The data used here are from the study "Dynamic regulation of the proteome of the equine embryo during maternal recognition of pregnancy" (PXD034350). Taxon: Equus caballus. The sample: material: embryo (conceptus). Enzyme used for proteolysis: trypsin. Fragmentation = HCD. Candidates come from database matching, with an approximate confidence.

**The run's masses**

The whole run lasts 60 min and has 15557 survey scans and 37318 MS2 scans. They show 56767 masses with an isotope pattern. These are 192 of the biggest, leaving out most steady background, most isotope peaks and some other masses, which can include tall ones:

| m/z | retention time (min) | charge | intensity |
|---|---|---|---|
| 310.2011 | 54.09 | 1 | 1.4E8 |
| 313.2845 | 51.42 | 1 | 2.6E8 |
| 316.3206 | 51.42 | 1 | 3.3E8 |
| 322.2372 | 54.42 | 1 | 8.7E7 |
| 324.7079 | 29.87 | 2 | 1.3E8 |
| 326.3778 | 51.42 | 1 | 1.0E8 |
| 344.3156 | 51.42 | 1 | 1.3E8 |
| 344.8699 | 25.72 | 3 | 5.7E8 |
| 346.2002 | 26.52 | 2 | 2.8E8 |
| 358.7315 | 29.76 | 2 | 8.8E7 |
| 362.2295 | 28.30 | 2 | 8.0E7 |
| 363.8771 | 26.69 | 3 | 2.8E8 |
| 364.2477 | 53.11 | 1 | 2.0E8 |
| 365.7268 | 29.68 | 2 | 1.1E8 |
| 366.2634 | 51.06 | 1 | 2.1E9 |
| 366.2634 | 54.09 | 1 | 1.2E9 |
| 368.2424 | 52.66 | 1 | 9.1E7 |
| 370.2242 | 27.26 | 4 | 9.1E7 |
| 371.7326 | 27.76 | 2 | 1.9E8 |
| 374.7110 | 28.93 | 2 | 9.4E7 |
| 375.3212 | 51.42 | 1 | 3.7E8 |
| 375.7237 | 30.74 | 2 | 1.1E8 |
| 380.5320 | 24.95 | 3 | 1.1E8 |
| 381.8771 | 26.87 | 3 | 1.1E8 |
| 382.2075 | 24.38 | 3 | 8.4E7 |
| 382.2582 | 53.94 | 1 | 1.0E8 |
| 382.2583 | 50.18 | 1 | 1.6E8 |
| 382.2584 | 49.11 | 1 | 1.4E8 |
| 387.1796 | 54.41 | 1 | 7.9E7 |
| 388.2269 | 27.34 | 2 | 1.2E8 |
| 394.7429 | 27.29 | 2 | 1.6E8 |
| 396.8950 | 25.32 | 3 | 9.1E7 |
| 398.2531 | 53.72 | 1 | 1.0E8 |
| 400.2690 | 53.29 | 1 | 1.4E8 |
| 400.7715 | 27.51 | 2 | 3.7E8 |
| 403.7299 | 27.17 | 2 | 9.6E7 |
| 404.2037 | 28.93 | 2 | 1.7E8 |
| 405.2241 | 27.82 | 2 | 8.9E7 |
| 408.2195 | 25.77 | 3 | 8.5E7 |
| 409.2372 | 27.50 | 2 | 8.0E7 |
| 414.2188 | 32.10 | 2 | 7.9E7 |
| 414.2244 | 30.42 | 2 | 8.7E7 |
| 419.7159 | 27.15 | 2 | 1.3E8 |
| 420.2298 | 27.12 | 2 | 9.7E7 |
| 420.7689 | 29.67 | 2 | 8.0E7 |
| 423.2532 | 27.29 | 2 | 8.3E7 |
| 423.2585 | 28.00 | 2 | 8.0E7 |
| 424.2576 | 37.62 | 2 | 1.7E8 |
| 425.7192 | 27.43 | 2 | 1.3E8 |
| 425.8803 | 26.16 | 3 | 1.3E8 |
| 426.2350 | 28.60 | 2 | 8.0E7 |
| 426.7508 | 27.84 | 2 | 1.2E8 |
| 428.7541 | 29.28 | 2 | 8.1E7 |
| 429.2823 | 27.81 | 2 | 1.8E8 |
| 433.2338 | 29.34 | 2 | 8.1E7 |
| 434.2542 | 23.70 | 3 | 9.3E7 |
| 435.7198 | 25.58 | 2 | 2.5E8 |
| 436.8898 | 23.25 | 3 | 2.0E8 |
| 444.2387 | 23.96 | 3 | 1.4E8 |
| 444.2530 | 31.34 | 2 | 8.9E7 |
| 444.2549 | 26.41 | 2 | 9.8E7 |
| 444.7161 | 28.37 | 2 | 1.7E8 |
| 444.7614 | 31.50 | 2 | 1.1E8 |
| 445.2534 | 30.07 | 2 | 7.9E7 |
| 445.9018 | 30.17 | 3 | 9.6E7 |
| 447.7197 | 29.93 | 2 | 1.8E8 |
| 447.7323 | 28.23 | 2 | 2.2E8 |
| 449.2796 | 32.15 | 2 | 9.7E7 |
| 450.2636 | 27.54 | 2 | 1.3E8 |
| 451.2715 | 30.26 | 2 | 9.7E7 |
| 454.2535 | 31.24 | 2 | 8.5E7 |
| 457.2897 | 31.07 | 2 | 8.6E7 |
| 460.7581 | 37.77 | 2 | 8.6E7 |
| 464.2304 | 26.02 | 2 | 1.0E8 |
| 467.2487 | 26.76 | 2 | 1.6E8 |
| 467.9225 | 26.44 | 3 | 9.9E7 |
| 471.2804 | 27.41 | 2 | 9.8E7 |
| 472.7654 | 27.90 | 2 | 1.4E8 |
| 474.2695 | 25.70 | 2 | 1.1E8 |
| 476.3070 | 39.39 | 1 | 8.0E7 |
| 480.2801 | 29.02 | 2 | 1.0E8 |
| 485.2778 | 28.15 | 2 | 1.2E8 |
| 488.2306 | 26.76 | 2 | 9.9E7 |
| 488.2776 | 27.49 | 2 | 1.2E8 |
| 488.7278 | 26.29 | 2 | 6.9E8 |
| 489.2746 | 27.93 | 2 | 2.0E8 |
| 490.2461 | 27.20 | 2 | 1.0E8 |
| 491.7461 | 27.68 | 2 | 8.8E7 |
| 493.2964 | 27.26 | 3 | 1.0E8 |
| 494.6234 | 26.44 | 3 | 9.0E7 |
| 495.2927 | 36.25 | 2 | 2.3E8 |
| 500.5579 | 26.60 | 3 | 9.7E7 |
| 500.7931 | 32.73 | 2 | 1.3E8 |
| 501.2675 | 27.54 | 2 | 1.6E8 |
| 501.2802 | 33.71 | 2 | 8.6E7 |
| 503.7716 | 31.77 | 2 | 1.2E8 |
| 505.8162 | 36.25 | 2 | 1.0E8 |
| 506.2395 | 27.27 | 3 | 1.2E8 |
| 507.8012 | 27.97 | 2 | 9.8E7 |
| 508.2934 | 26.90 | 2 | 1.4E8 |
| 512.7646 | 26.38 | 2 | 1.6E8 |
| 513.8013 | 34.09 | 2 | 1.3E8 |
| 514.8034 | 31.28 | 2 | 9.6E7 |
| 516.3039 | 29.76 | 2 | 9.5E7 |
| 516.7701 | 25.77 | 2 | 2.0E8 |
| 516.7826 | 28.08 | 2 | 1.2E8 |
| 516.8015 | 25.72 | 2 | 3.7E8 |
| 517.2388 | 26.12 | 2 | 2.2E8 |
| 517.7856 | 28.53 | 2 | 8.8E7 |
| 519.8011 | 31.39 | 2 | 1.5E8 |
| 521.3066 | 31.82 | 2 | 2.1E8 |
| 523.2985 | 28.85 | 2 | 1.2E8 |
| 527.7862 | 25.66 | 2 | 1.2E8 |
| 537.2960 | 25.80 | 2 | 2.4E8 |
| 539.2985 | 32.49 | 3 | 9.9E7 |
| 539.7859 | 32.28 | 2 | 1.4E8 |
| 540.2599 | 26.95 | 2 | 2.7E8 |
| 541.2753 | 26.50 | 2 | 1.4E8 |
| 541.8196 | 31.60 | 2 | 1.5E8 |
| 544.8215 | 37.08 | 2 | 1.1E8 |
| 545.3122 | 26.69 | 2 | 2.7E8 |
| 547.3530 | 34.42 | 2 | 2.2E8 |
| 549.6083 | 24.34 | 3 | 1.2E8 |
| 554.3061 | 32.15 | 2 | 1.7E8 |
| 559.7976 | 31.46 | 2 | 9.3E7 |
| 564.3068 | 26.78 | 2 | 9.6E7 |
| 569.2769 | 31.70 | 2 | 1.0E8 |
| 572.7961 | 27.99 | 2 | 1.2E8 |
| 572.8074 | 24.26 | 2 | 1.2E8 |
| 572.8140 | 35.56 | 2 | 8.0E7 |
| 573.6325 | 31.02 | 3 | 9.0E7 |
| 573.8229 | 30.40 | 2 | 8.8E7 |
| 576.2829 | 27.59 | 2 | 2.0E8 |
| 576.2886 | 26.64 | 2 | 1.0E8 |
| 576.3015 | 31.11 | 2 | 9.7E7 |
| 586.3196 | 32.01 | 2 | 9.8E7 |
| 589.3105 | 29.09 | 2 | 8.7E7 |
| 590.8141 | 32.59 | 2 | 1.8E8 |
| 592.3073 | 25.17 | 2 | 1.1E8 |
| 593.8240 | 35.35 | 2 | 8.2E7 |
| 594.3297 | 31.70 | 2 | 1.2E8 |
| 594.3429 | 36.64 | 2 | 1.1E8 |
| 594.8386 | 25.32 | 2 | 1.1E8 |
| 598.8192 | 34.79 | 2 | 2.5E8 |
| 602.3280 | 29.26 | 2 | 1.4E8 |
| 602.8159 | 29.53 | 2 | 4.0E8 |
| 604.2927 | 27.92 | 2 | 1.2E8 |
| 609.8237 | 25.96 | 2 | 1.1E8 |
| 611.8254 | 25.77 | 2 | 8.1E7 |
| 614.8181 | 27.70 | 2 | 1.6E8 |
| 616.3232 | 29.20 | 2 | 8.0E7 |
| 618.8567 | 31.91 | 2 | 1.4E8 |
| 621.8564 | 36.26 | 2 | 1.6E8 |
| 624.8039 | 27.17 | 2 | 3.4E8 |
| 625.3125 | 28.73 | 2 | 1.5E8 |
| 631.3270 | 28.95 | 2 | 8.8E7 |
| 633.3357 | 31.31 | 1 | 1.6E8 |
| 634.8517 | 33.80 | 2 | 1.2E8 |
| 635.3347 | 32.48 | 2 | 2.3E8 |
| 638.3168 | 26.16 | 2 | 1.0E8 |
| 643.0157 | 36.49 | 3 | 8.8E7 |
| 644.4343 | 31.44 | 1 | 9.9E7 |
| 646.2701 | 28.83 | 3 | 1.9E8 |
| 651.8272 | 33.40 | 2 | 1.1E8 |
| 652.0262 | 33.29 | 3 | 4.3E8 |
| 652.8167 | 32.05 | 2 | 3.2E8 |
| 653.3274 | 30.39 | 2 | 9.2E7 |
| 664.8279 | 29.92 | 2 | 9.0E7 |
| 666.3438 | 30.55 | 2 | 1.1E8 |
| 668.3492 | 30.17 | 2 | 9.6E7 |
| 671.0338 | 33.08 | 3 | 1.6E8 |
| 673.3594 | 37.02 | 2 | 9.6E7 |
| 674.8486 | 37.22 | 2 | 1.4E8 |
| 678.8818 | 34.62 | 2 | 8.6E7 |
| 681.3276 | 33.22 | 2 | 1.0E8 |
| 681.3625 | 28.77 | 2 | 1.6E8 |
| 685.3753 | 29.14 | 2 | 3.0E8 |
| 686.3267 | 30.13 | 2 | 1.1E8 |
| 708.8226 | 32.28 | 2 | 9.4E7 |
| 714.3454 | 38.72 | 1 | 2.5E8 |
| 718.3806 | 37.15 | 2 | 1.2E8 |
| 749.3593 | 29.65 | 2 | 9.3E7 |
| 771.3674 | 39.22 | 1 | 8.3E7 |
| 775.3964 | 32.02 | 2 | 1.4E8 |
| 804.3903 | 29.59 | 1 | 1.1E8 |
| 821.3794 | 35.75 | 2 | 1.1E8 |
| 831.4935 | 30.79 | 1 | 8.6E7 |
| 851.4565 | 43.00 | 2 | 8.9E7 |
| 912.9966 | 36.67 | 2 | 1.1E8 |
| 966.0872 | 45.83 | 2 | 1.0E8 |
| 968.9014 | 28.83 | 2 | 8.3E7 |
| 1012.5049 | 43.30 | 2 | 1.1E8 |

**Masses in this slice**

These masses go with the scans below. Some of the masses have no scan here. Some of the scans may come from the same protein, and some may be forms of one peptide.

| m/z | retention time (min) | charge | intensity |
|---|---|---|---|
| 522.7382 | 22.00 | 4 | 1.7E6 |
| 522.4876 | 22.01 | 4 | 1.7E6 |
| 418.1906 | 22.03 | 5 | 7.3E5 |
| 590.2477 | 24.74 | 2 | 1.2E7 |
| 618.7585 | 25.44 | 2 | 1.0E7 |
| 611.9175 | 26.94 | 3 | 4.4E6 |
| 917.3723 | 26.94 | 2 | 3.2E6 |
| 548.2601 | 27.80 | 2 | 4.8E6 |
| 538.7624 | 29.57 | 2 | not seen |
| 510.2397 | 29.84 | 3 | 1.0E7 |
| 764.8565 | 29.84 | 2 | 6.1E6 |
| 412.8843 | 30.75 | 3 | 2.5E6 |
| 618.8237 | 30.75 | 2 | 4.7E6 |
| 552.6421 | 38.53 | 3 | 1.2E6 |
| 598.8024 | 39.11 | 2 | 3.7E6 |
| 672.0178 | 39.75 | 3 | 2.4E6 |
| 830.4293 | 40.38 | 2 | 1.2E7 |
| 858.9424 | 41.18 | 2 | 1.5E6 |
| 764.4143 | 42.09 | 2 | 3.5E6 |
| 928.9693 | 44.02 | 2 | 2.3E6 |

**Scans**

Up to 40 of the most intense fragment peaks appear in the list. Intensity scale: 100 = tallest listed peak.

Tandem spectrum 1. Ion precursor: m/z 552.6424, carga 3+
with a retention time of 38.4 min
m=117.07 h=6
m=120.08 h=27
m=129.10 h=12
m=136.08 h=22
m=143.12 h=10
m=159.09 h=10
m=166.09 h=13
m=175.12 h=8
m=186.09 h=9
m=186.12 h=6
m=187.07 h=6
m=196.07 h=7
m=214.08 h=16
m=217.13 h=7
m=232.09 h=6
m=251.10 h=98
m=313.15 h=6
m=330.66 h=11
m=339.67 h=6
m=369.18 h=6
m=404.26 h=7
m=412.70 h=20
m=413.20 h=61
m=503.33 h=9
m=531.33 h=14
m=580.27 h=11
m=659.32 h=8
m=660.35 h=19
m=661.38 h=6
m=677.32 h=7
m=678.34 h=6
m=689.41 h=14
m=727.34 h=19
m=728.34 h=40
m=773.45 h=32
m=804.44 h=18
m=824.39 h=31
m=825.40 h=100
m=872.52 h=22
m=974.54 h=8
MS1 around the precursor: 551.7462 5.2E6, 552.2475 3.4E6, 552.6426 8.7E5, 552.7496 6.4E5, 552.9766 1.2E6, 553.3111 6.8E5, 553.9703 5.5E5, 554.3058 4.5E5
Annotation:
129.10	y1-H2O
159.09	imm W
404.26	y3
503.33	y4
689.41	y5
804.44	y6
974.54	y8
Leading candidate: LPAAESLAVDWVTRK, 0.90
From: Low-density lipoprotein receptor-related protein 2 (LRP2, F6ZGI6)

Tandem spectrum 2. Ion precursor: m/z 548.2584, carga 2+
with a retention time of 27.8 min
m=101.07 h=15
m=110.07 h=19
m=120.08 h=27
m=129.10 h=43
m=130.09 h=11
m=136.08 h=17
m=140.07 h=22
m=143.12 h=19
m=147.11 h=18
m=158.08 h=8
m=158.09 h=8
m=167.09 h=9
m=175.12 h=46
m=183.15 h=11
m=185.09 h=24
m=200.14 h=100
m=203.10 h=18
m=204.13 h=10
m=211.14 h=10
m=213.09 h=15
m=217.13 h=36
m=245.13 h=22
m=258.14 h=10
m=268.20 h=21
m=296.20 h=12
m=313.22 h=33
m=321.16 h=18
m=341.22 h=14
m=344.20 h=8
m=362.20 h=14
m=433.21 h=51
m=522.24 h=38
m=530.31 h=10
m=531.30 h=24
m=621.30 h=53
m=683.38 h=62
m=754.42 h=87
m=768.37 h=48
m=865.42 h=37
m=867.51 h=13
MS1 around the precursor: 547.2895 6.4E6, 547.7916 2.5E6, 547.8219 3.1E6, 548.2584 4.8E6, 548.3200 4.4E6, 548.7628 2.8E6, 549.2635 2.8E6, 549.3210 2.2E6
Annotation:
101.07	imm Q
120.08	imm F
129.10	y1-H2O
130.09	y1-NH3
147.11	y1
203.10	a2
213.09	b2-H2O
258.14	y2-NH3
344.20	internal-PFV
362.20	y3
433.21	y7++
522.24	y4
621.30	y5
768.37	y6
865.42	y7
Leading candidate: ETPFVC(+57.02)SQK, 0.99
From: Low-density lipoprotein receptor-related protein 2 (LRP2, F6ZGI6)

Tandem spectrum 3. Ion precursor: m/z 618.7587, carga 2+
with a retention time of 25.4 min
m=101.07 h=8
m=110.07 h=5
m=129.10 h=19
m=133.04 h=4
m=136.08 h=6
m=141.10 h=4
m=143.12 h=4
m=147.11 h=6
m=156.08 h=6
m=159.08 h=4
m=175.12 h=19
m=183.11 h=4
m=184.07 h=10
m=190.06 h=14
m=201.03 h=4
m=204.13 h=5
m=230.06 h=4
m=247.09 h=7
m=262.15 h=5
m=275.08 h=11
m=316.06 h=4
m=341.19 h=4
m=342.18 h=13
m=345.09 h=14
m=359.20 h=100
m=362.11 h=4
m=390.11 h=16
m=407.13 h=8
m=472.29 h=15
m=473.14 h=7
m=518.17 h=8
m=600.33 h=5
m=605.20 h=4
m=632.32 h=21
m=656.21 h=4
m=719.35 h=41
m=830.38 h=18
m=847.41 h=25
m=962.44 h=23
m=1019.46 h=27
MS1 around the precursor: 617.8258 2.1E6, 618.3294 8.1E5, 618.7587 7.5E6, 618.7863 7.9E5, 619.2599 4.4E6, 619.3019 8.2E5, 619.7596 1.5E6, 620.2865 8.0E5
Annotation:
101.07	imm Q
133.04	imm C(cam)
175.12	y1
190.06	a1
247.09	a2
262.15	y2
275.08	b2
341.19	y3-H2O
342.18	y3-NH3
359.20	y3
362.11	a3
390.11	b3
472.29	y4
518.17	b4
605.20	b5
632.32	y5
719.35	y6
830.38	y7-NH3
847.41	y7
962.44	y8
1019.46	y9
Leading candidate: (+57.02)-C(+57.02)GDQSC(+57.02)IPSR, 0.90
From: Low-density lipoprotein receptor-related protein 2 (LRP2, F6ZGI6)

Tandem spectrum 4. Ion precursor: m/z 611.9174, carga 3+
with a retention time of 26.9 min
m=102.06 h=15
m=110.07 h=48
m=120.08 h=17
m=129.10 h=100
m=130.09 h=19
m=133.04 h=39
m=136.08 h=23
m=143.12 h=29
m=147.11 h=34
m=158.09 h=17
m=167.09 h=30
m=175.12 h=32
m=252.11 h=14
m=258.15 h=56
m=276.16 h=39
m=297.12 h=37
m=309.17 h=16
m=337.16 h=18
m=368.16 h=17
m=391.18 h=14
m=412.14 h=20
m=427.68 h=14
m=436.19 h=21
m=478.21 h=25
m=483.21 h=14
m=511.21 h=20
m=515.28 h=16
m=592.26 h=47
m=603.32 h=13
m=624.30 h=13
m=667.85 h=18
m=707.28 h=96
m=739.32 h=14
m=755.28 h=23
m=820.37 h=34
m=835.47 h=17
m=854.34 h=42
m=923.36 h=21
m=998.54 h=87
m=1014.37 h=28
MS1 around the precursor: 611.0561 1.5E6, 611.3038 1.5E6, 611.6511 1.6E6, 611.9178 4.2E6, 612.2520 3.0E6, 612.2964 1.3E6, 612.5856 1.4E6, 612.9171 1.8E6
Annotation:
102.06	imm E
110.07	imm H
129.10	y1-H2O
130.09	y1-NH3
133.04	imm C(cam)
147.11	y1
252.11	internal-NH
258.15	y2-H2O
276.16	y2
391.18	y3
412.14	internal-C(+57.02)NH
427.68	b7++
478.21	y4
483.21	a4
511.21	b4
592.26	y5
624.30	b5
707.28	y6
739.32	b6
820.37	y7
854.34	b7
1014.37	b8
Leading candidate: VC(+57.02)NHLDDC(+57.02)LDNSDEK, 0.99
From: Low-density lipoprotein receptor-related protein 2 (LRP2, F6ZGI6)

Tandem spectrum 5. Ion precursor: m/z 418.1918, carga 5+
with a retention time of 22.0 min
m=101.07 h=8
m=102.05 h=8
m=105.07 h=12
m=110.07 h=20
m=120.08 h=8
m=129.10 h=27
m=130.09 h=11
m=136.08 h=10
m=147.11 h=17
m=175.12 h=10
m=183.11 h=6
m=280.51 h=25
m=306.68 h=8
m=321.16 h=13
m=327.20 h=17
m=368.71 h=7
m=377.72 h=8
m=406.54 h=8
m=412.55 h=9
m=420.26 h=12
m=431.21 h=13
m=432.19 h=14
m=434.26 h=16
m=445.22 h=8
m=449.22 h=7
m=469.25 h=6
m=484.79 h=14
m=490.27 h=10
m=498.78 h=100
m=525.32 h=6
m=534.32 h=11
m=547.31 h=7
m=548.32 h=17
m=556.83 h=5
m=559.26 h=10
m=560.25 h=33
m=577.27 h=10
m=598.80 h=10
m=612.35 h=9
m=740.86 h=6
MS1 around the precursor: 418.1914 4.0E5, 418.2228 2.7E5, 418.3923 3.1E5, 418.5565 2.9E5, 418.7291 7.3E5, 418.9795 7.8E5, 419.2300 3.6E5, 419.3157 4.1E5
Annotation:
101.07	imm Q
110.07	imm H
120.08	imm F
175.12	y1
306.68	y5++
445.22	y11+++
469.25	y8++
598.80	y10++
740.86	y12++
Leading candidate: SC(+57.02)SGSQFHC(+57.02)VHSTPPSRR, 0.90
From: Low-density lipoprotein receptor-related protein 2 (LRP2, F6ZGI6)

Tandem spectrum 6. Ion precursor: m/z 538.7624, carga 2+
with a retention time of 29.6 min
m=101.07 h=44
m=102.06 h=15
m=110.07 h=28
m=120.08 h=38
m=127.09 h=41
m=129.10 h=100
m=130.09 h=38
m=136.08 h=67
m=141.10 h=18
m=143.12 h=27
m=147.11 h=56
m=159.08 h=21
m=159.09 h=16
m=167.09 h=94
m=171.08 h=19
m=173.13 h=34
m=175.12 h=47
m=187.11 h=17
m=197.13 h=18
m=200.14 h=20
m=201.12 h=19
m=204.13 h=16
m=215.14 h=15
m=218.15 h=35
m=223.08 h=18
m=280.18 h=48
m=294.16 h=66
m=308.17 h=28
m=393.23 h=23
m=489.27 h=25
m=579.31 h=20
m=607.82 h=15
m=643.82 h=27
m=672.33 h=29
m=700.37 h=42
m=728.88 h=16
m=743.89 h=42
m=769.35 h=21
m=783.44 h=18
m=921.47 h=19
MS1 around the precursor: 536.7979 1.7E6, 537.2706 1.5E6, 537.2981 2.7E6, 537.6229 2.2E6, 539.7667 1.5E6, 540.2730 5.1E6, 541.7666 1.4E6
Annotation:
110.07	imm H
129.10	y1-H2O
130.09	y1-NH3
136.08	imm Y
147.11	y1
159.09	imm W
167.09	a1
200.14	y2-H2O
201.12	y2-NH3
218.15	y2
280.18	a2
308.17	b2
769.35	y6
Leading candidate: H(+57.02)IYWSDAK, 0.25; or (+57.02)-HIYWSDAK, 0.15
The peaks do not settle the modification site.
From: Low-density lipoprotein receptor-related protein 2 (LRP2, F6ZGI6), if the peptide is right

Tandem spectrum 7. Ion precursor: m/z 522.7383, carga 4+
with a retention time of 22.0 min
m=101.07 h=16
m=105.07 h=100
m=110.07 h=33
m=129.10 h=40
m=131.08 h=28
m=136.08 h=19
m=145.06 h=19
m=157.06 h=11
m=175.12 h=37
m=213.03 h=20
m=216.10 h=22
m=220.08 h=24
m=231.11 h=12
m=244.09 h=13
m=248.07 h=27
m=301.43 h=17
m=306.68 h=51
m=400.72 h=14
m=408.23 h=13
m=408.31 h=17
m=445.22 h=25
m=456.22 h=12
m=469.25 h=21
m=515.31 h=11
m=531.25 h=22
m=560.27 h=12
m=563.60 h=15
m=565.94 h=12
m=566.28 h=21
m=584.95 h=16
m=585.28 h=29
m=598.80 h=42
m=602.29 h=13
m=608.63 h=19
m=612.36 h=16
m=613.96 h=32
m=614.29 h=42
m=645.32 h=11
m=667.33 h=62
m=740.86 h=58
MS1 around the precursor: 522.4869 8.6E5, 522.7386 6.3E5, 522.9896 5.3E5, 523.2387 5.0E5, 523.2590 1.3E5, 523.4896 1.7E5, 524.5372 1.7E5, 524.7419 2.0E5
Annotation:
101.07	imm Q
110.07	imm H
145.06	internal-SG
175.12	y1
216.10	internal-SQ
220.08	a2
248.07	b2
306.68	y5++
400.72	y7++
445.22	y11+++
469.25	y8++
515.31	y4
565.94	y14+++
566.28	y14+++ 13C
584.95	y15+++
585.28	y15+++ 13C
598.80	y10++
612.36	y5
613.96	y16+++
614.29	y16+++ 13C
667.33	y11++
740.86	y12++
Leading candidate: SC(+57.02)SGSQFHC(+57.02)VHSTPPSRR isolated at M+1, 0.99
From: Low-density lipoprotein receptor-related protein 2 (LRP2, F6ZGI6)

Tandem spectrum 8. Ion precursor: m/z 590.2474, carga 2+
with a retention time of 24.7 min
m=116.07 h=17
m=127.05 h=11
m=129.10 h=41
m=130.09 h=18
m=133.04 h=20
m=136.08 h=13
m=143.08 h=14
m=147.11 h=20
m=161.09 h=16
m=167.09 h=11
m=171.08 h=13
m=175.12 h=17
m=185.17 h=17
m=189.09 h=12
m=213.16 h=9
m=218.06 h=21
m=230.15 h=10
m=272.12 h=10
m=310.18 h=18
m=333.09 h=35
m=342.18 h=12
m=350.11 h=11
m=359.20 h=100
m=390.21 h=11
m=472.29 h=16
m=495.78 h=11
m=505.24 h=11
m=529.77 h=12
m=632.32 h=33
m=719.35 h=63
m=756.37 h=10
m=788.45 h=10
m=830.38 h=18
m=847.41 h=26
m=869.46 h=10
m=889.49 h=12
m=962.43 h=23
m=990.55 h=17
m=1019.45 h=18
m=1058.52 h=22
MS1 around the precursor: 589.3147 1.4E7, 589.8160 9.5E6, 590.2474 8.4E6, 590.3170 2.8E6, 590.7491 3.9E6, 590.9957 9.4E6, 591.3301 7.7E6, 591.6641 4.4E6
Relative to scan 3, this peptide measures about 57.02 Da lighter. Shared peaks include that scan's y1, y3, y4, y5, y6, y7, y8 and y9. Shifted by that mass: scan 3's b2 to 218.06, b3 to 333.09.
Annotation:
133.04	a1
175.12	y1
218.06	b2
333.09	b3
342.18	y3-NH3
359.20	y3
472.29	y4
632.32	y5
719.35	y6
830.38	y7-NH3
847.41	y7
962.43	y8
1019.45	y9
Leading candidate: C(+57.02)GDQSC(+57.02)IPSR, 0.99
From: Low-density lipoprotein receptor-related protein 2 (LRP2, F6ZGI6)

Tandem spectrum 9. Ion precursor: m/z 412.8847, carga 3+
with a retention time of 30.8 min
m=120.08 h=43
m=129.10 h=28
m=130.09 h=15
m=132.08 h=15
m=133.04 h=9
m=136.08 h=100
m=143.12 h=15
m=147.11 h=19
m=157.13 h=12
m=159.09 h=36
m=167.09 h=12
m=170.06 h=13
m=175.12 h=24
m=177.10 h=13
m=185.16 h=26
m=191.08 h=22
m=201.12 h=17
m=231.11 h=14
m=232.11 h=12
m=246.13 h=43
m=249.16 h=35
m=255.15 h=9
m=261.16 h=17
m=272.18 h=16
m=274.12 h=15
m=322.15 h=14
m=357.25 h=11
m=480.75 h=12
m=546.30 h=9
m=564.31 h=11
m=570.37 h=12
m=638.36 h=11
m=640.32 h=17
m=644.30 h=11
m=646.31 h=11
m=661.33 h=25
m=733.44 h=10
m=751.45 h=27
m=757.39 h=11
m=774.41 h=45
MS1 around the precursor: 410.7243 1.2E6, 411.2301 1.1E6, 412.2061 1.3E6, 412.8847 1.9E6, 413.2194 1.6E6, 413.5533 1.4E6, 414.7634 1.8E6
Annotation:
129.10	y1-H2O
130.09	y1-NH3
136.08	imm Y
147.11	y1
159.09	imm W
249.16	a2
261.16	y2
480.75	y7++
546.30	y4
644.30	y5-NH3
661.33	y5
757.39	y6-NH3
774.41	y6
Leading candidate: LYWIDRENK, 0.99
From: Low-density lipoprotein receptor-related protein 2 (LRP2, F6ZGI6)

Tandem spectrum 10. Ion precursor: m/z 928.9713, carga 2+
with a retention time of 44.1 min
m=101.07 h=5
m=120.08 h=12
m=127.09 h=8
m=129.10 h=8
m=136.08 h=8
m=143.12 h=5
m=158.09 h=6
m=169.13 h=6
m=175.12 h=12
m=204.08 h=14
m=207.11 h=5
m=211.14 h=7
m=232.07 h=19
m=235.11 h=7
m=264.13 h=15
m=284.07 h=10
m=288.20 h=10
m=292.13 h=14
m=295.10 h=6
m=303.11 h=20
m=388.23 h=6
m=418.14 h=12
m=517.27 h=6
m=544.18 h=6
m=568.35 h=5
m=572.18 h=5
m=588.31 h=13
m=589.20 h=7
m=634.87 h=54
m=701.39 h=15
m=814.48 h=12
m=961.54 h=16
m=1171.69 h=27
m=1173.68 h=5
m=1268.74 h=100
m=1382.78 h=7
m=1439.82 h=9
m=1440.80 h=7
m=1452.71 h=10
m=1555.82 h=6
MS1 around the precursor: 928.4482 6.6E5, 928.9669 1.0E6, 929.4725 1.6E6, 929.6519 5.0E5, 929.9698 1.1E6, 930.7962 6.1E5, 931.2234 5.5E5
Annotation:
120.08	imm F
158.09	y1-NH3
175.12	y1
204.08	a2
211.14	internal-PL
232.07	b2
303.11	b3
388.23	y3
418.14	b4
517.27	y4
568.35	internal-PPLFL
572.18	b6-NH3
588.31	y5
589.20	b6
634.87	y11++
701.39	y6
814.48	y7
961.54	y8
1171.69	y10
1268.74	y11
1382.78	y12
Leading candidate: C(+57.02)AADGNPPLFLLAENVR, 0.99
From: Low-density lipoprotein receptor-related protein 2 (LRP2, F6ZGI6)

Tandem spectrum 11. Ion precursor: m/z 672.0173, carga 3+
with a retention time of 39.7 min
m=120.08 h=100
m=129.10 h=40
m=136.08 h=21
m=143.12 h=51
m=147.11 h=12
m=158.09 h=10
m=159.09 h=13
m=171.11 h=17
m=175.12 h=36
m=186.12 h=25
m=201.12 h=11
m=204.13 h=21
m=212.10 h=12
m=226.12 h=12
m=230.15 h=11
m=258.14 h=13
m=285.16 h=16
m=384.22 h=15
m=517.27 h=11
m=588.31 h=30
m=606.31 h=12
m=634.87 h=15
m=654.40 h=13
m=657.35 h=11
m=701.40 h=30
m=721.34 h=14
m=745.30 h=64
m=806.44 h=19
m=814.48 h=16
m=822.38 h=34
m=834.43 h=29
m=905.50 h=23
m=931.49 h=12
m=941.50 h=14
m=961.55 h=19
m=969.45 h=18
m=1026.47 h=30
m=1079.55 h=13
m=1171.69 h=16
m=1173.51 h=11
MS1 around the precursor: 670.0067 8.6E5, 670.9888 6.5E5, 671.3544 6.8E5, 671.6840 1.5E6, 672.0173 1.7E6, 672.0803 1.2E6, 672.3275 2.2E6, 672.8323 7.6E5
Annotation:
120.08	imm F
158.09	y1-NH3
175.12	y1
517.27	y4
588.31	y5
634.87	y11++
701.40	y6
745.30	b7
814.48	y7
961.55	y8
1171.69	y10
Leading candidate: RC(+57.02)AADGNPPLFLLAENVR isolated at M+1, 0.90
From: Low-density lipoprotein receptor-related protein 2 (LRP2, F6ZGI6)

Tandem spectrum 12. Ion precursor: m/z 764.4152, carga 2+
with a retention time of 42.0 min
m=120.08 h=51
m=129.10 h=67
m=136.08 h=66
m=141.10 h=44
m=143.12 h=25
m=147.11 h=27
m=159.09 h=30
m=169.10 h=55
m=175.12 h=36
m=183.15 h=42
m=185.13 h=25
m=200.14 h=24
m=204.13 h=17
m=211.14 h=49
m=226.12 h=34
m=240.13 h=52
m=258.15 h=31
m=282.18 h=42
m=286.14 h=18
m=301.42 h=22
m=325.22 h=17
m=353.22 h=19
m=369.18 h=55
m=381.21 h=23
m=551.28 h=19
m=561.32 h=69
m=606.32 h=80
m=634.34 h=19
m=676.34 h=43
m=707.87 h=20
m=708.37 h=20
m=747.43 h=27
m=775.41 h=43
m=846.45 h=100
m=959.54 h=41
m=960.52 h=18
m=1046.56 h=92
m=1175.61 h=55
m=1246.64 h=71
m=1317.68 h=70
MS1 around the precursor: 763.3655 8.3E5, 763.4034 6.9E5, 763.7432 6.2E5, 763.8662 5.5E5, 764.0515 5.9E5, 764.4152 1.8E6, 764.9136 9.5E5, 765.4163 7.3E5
Compared with scan 1, the neutral mass is about 128.09 Da lighter. Shifted by that mass: scan 1's y5 to 561.32 (y4 here), y6 to 676.34 (y5 here), y8 to 846.45 (y7 here).
Annotation:
141.10	internal-PA-CO
159.09	imm W
169.10	internal-PA
175.12	y1
183.15	a2
185.13	internal-LA
211.14	b2
240.13	internal-PAA
282.18	b3
286.14	internal-AVD
325.22	a4
353.22	b4
369.18	internal-PAAE
551.28	b6-H2O
561.32	y4
676.34	y5
707.87	y13++
708.37	y13++ 13C
775.41	y6
846.45	y7
959.54	y8
1046.56	y9
1175.61	y10
1246.64	y11
1317.68	y12
Leading candidate: LPAAESLAVDWVTR, 0.99
From: Low-density lipoprotein receptor-related protein 2 (LRP2, F6ZGI6)

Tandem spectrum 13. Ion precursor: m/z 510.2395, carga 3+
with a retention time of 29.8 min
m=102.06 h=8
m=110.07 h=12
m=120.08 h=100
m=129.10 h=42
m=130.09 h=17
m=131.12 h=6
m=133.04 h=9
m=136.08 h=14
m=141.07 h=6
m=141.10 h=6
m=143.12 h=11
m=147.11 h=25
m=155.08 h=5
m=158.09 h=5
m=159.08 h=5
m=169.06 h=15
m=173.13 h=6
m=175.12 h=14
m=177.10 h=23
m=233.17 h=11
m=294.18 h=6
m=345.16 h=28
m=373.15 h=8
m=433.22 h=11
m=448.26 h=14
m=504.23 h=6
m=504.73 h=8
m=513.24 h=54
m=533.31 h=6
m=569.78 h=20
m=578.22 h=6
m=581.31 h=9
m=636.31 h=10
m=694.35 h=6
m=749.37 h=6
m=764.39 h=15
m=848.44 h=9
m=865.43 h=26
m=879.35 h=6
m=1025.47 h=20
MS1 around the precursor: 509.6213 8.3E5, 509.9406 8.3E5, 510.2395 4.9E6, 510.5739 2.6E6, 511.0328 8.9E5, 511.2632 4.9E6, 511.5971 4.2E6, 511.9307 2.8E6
Annotation:
102.06	a1
120.08	imm F
129.10	y1-H2O
130.09	y1-NH3
133.04	imm C(cam)
147.11	y1
155.08	internal-PG
159.08	a2
169.06	b2-H2O
294.18	y2
373.15	b4-H2O
433.22	y7++
448.26	y4
504.73	y8-NH3++
513.24	y8++
569.78	y9++
578.22	internal-C(+57.02)TC(+57.02)R
764.39	y6
865.43	y7
1025.47	y8
Leading candidate: EGGFIC(+57.02)TC(+57.02)RPGFK, 0.99
From: Low-density lipoprotein receptor-related protein 2 (LRP2, F6ZGI6)

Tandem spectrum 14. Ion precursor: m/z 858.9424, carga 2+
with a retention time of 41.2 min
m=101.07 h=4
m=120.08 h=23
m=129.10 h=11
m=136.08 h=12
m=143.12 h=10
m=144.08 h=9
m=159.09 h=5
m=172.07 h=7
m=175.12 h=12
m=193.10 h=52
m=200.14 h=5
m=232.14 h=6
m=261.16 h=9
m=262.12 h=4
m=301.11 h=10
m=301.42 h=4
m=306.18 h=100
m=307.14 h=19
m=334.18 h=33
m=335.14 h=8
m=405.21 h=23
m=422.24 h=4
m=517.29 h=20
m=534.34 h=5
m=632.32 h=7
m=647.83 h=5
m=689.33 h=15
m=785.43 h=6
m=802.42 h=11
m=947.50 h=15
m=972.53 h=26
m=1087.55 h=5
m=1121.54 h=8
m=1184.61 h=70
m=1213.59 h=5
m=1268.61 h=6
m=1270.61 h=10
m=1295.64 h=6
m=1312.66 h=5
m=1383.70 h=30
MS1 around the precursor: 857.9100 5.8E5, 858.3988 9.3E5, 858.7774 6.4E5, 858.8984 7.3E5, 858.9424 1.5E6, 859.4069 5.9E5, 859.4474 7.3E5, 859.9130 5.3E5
Annotation:
101.07	imm Q
136.08	imm Y
159.09	imm W
175.12	y1
193.10	a1
232.14	y2
306.18	a2
334.18	b2
405.21	b3
517.29	y4
632.32	y5
647.83	y12-H2O++
802.42	y7
972.53	y9
1087.55	y10
1184.61	y11
1295.64	y12-NH3
1312.66	y12
1383.70	y13
Leading candidate: (+57.02)-YIAQPDGLAVDWVGR, 0.70
From: Low-density lipoprotein receptor-related protein 2 (LRP2, F6ZGI6), if the peptide is right

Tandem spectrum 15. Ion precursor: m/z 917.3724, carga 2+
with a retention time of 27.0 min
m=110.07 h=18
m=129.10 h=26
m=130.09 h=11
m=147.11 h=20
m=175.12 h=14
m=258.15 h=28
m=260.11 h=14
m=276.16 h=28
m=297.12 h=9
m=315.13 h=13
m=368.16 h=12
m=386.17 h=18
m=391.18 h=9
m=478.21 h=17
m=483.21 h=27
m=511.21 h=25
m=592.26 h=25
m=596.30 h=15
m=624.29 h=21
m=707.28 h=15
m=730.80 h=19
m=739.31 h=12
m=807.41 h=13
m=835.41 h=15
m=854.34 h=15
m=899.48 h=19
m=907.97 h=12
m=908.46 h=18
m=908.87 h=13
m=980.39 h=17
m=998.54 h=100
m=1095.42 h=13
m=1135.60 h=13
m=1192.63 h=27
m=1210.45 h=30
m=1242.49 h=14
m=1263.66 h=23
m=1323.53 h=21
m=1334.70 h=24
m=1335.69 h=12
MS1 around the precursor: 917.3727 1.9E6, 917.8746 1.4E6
The same neutral mass as scan 4, at another charge and at about the same time. The peaks in common include scan 4's b6, b7, y1, y2, y3, y4, y5 and y6.
Annotation:
110.07	imm H
129.10	y1-H2O
130.09	y1-NH3
147.11	y1
258.15	y2-H2O
260.11	b2
276.16	y2
391.18	y3
478.21	y4
483.21	a4
511.21	b4
592.26	y5
624.29	b5
707.28	y6
730.80	y12++
739.31	b6
854.34	b7
908.87	precursor-NH3++
980.39	y8
1095.42	y9
1210.45	y10
1242.49	b10
1323.53	y11
Leading candidate: VC(+57.02)NHLDDC(+57.02)LDNSDEK, 0.99
From: Low-density lipoprotein receptor-related protein 2 (LRP2, F6ZGI6)

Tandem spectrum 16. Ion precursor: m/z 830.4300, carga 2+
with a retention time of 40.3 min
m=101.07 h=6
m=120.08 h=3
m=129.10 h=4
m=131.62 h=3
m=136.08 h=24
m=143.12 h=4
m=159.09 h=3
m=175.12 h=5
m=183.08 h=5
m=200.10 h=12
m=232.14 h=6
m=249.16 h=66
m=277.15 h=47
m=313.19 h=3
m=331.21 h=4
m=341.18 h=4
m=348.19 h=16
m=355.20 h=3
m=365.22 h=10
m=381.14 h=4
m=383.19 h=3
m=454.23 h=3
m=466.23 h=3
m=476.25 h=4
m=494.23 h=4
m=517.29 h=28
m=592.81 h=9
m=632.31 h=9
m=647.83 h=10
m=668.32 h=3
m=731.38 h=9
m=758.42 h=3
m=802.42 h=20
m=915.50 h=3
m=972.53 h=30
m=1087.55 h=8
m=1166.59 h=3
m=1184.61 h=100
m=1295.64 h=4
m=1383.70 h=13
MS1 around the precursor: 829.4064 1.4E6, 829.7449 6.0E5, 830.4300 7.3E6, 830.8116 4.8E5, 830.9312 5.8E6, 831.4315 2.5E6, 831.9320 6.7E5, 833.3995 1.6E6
Annotation:
101.07	imm Q
136.08	imm Y
159.09	imm W
175.12	y1
200.10	internal-AQ
232.14	y2
249.16	a2
277.15	b2
313.19	internal-IAQ
331.21	y3
348.19	b3
383.19	internal-PDGL
454.23	internal-PDGLA
476.25	b4
517.29	y4
592.81	y11++
632.31	y5
647.83	y12-H2O++
731.38	y6
802.42	y7
915.50	y8
972.53	y9
1087.55	y10
1166.59	y11-H2O
1184.61	y11
1295.64	y12-NH3
1383.70	y13
Leading candidate: YIAQPDGLAVDWVGR, 0.99
From: Low-density lipoprotein receptor-related protein 2 (LRP2, F6ZGI6)

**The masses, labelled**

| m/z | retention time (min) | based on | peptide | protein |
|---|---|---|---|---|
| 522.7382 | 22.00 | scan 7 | SC(+57.02)SGSQFHC(+57.02)VHSTPPSRR isolated at M+1 | LRP2 |
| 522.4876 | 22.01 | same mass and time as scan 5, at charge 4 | SC(+57.02)SGSQFHC(+57.02)VHSTPPSRR | LRP2 |
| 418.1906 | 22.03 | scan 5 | SC(+57.02)SGSQFHC(+57.02)VHSTPPSRR | LRP2 |
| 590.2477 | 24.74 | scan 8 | C(+57.02)GDQSC(+57.02)IPSR | LRP2 |
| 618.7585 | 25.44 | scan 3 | (+57.02)-C(+57.02)GDQSC(+57.02)IPSR | LRP2 |
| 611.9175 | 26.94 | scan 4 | VC(+57.02)NHLDDC(+57.02)LDNSDEK | LRP2 |
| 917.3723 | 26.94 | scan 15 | VC(+57.02)NHLDDC(+57.02)LDNSDEK | LRP2 |
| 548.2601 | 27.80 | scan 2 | ETPFVC(+57.02)SQK | LRP2 |
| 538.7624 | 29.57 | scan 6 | H(+57.02)IYWSDAK (only a guess) | LRP2, if the peptide is right |
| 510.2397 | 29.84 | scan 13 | EGGFIC(+57.02)TC(+57.02)RPGFK | LRP2 |
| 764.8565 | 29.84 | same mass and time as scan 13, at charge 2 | EGGFIC(+57.02)TC(+57.02)RPGFK | LRP2 |
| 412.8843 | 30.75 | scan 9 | LYWIDRENK | LRP2 |
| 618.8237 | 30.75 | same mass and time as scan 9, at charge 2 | LYWIDRENK | LRP2 |
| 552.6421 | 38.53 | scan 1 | LPAAESLAVDWVTRK | LRP2 |
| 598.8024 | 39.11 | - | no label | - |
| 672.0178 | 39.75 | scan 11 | RC(+57.02)AADGNPPLFLLAENVR isolated at M+1 | LRP2 |
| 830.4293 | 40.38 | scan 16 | YIAQPDGLAVDWVGR | LRP2 |
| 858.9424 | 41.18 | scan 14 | (+57.02)-YIAQPDGLAVDWVGR (uncertain) | LRP2, if the peptide is right |
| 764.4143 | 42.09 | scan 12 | LPAAESLAVDWVTR | LRP2 |
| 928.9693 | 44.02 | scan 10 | C(+57.02)AADGNPPLFLLAENVR | LRP2 |

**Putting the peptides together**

- Scans 1, 2, 3, 4, 5, 7, 8, 9, 10, 11, 12, 13, 15 and 16: 11 peptides of Low-density lipoprotein receptor-related protein 2 (LRP2, F6ZGI6). These scans cover residues 2953-2970, 3099-3113, 3164-3172, 3247-3255, 3275-3289, 3772-3781, 3990-4002, 4052-4069 and 4146-4160 of its 4662 residues. Scans 6 and 14 may belong here too.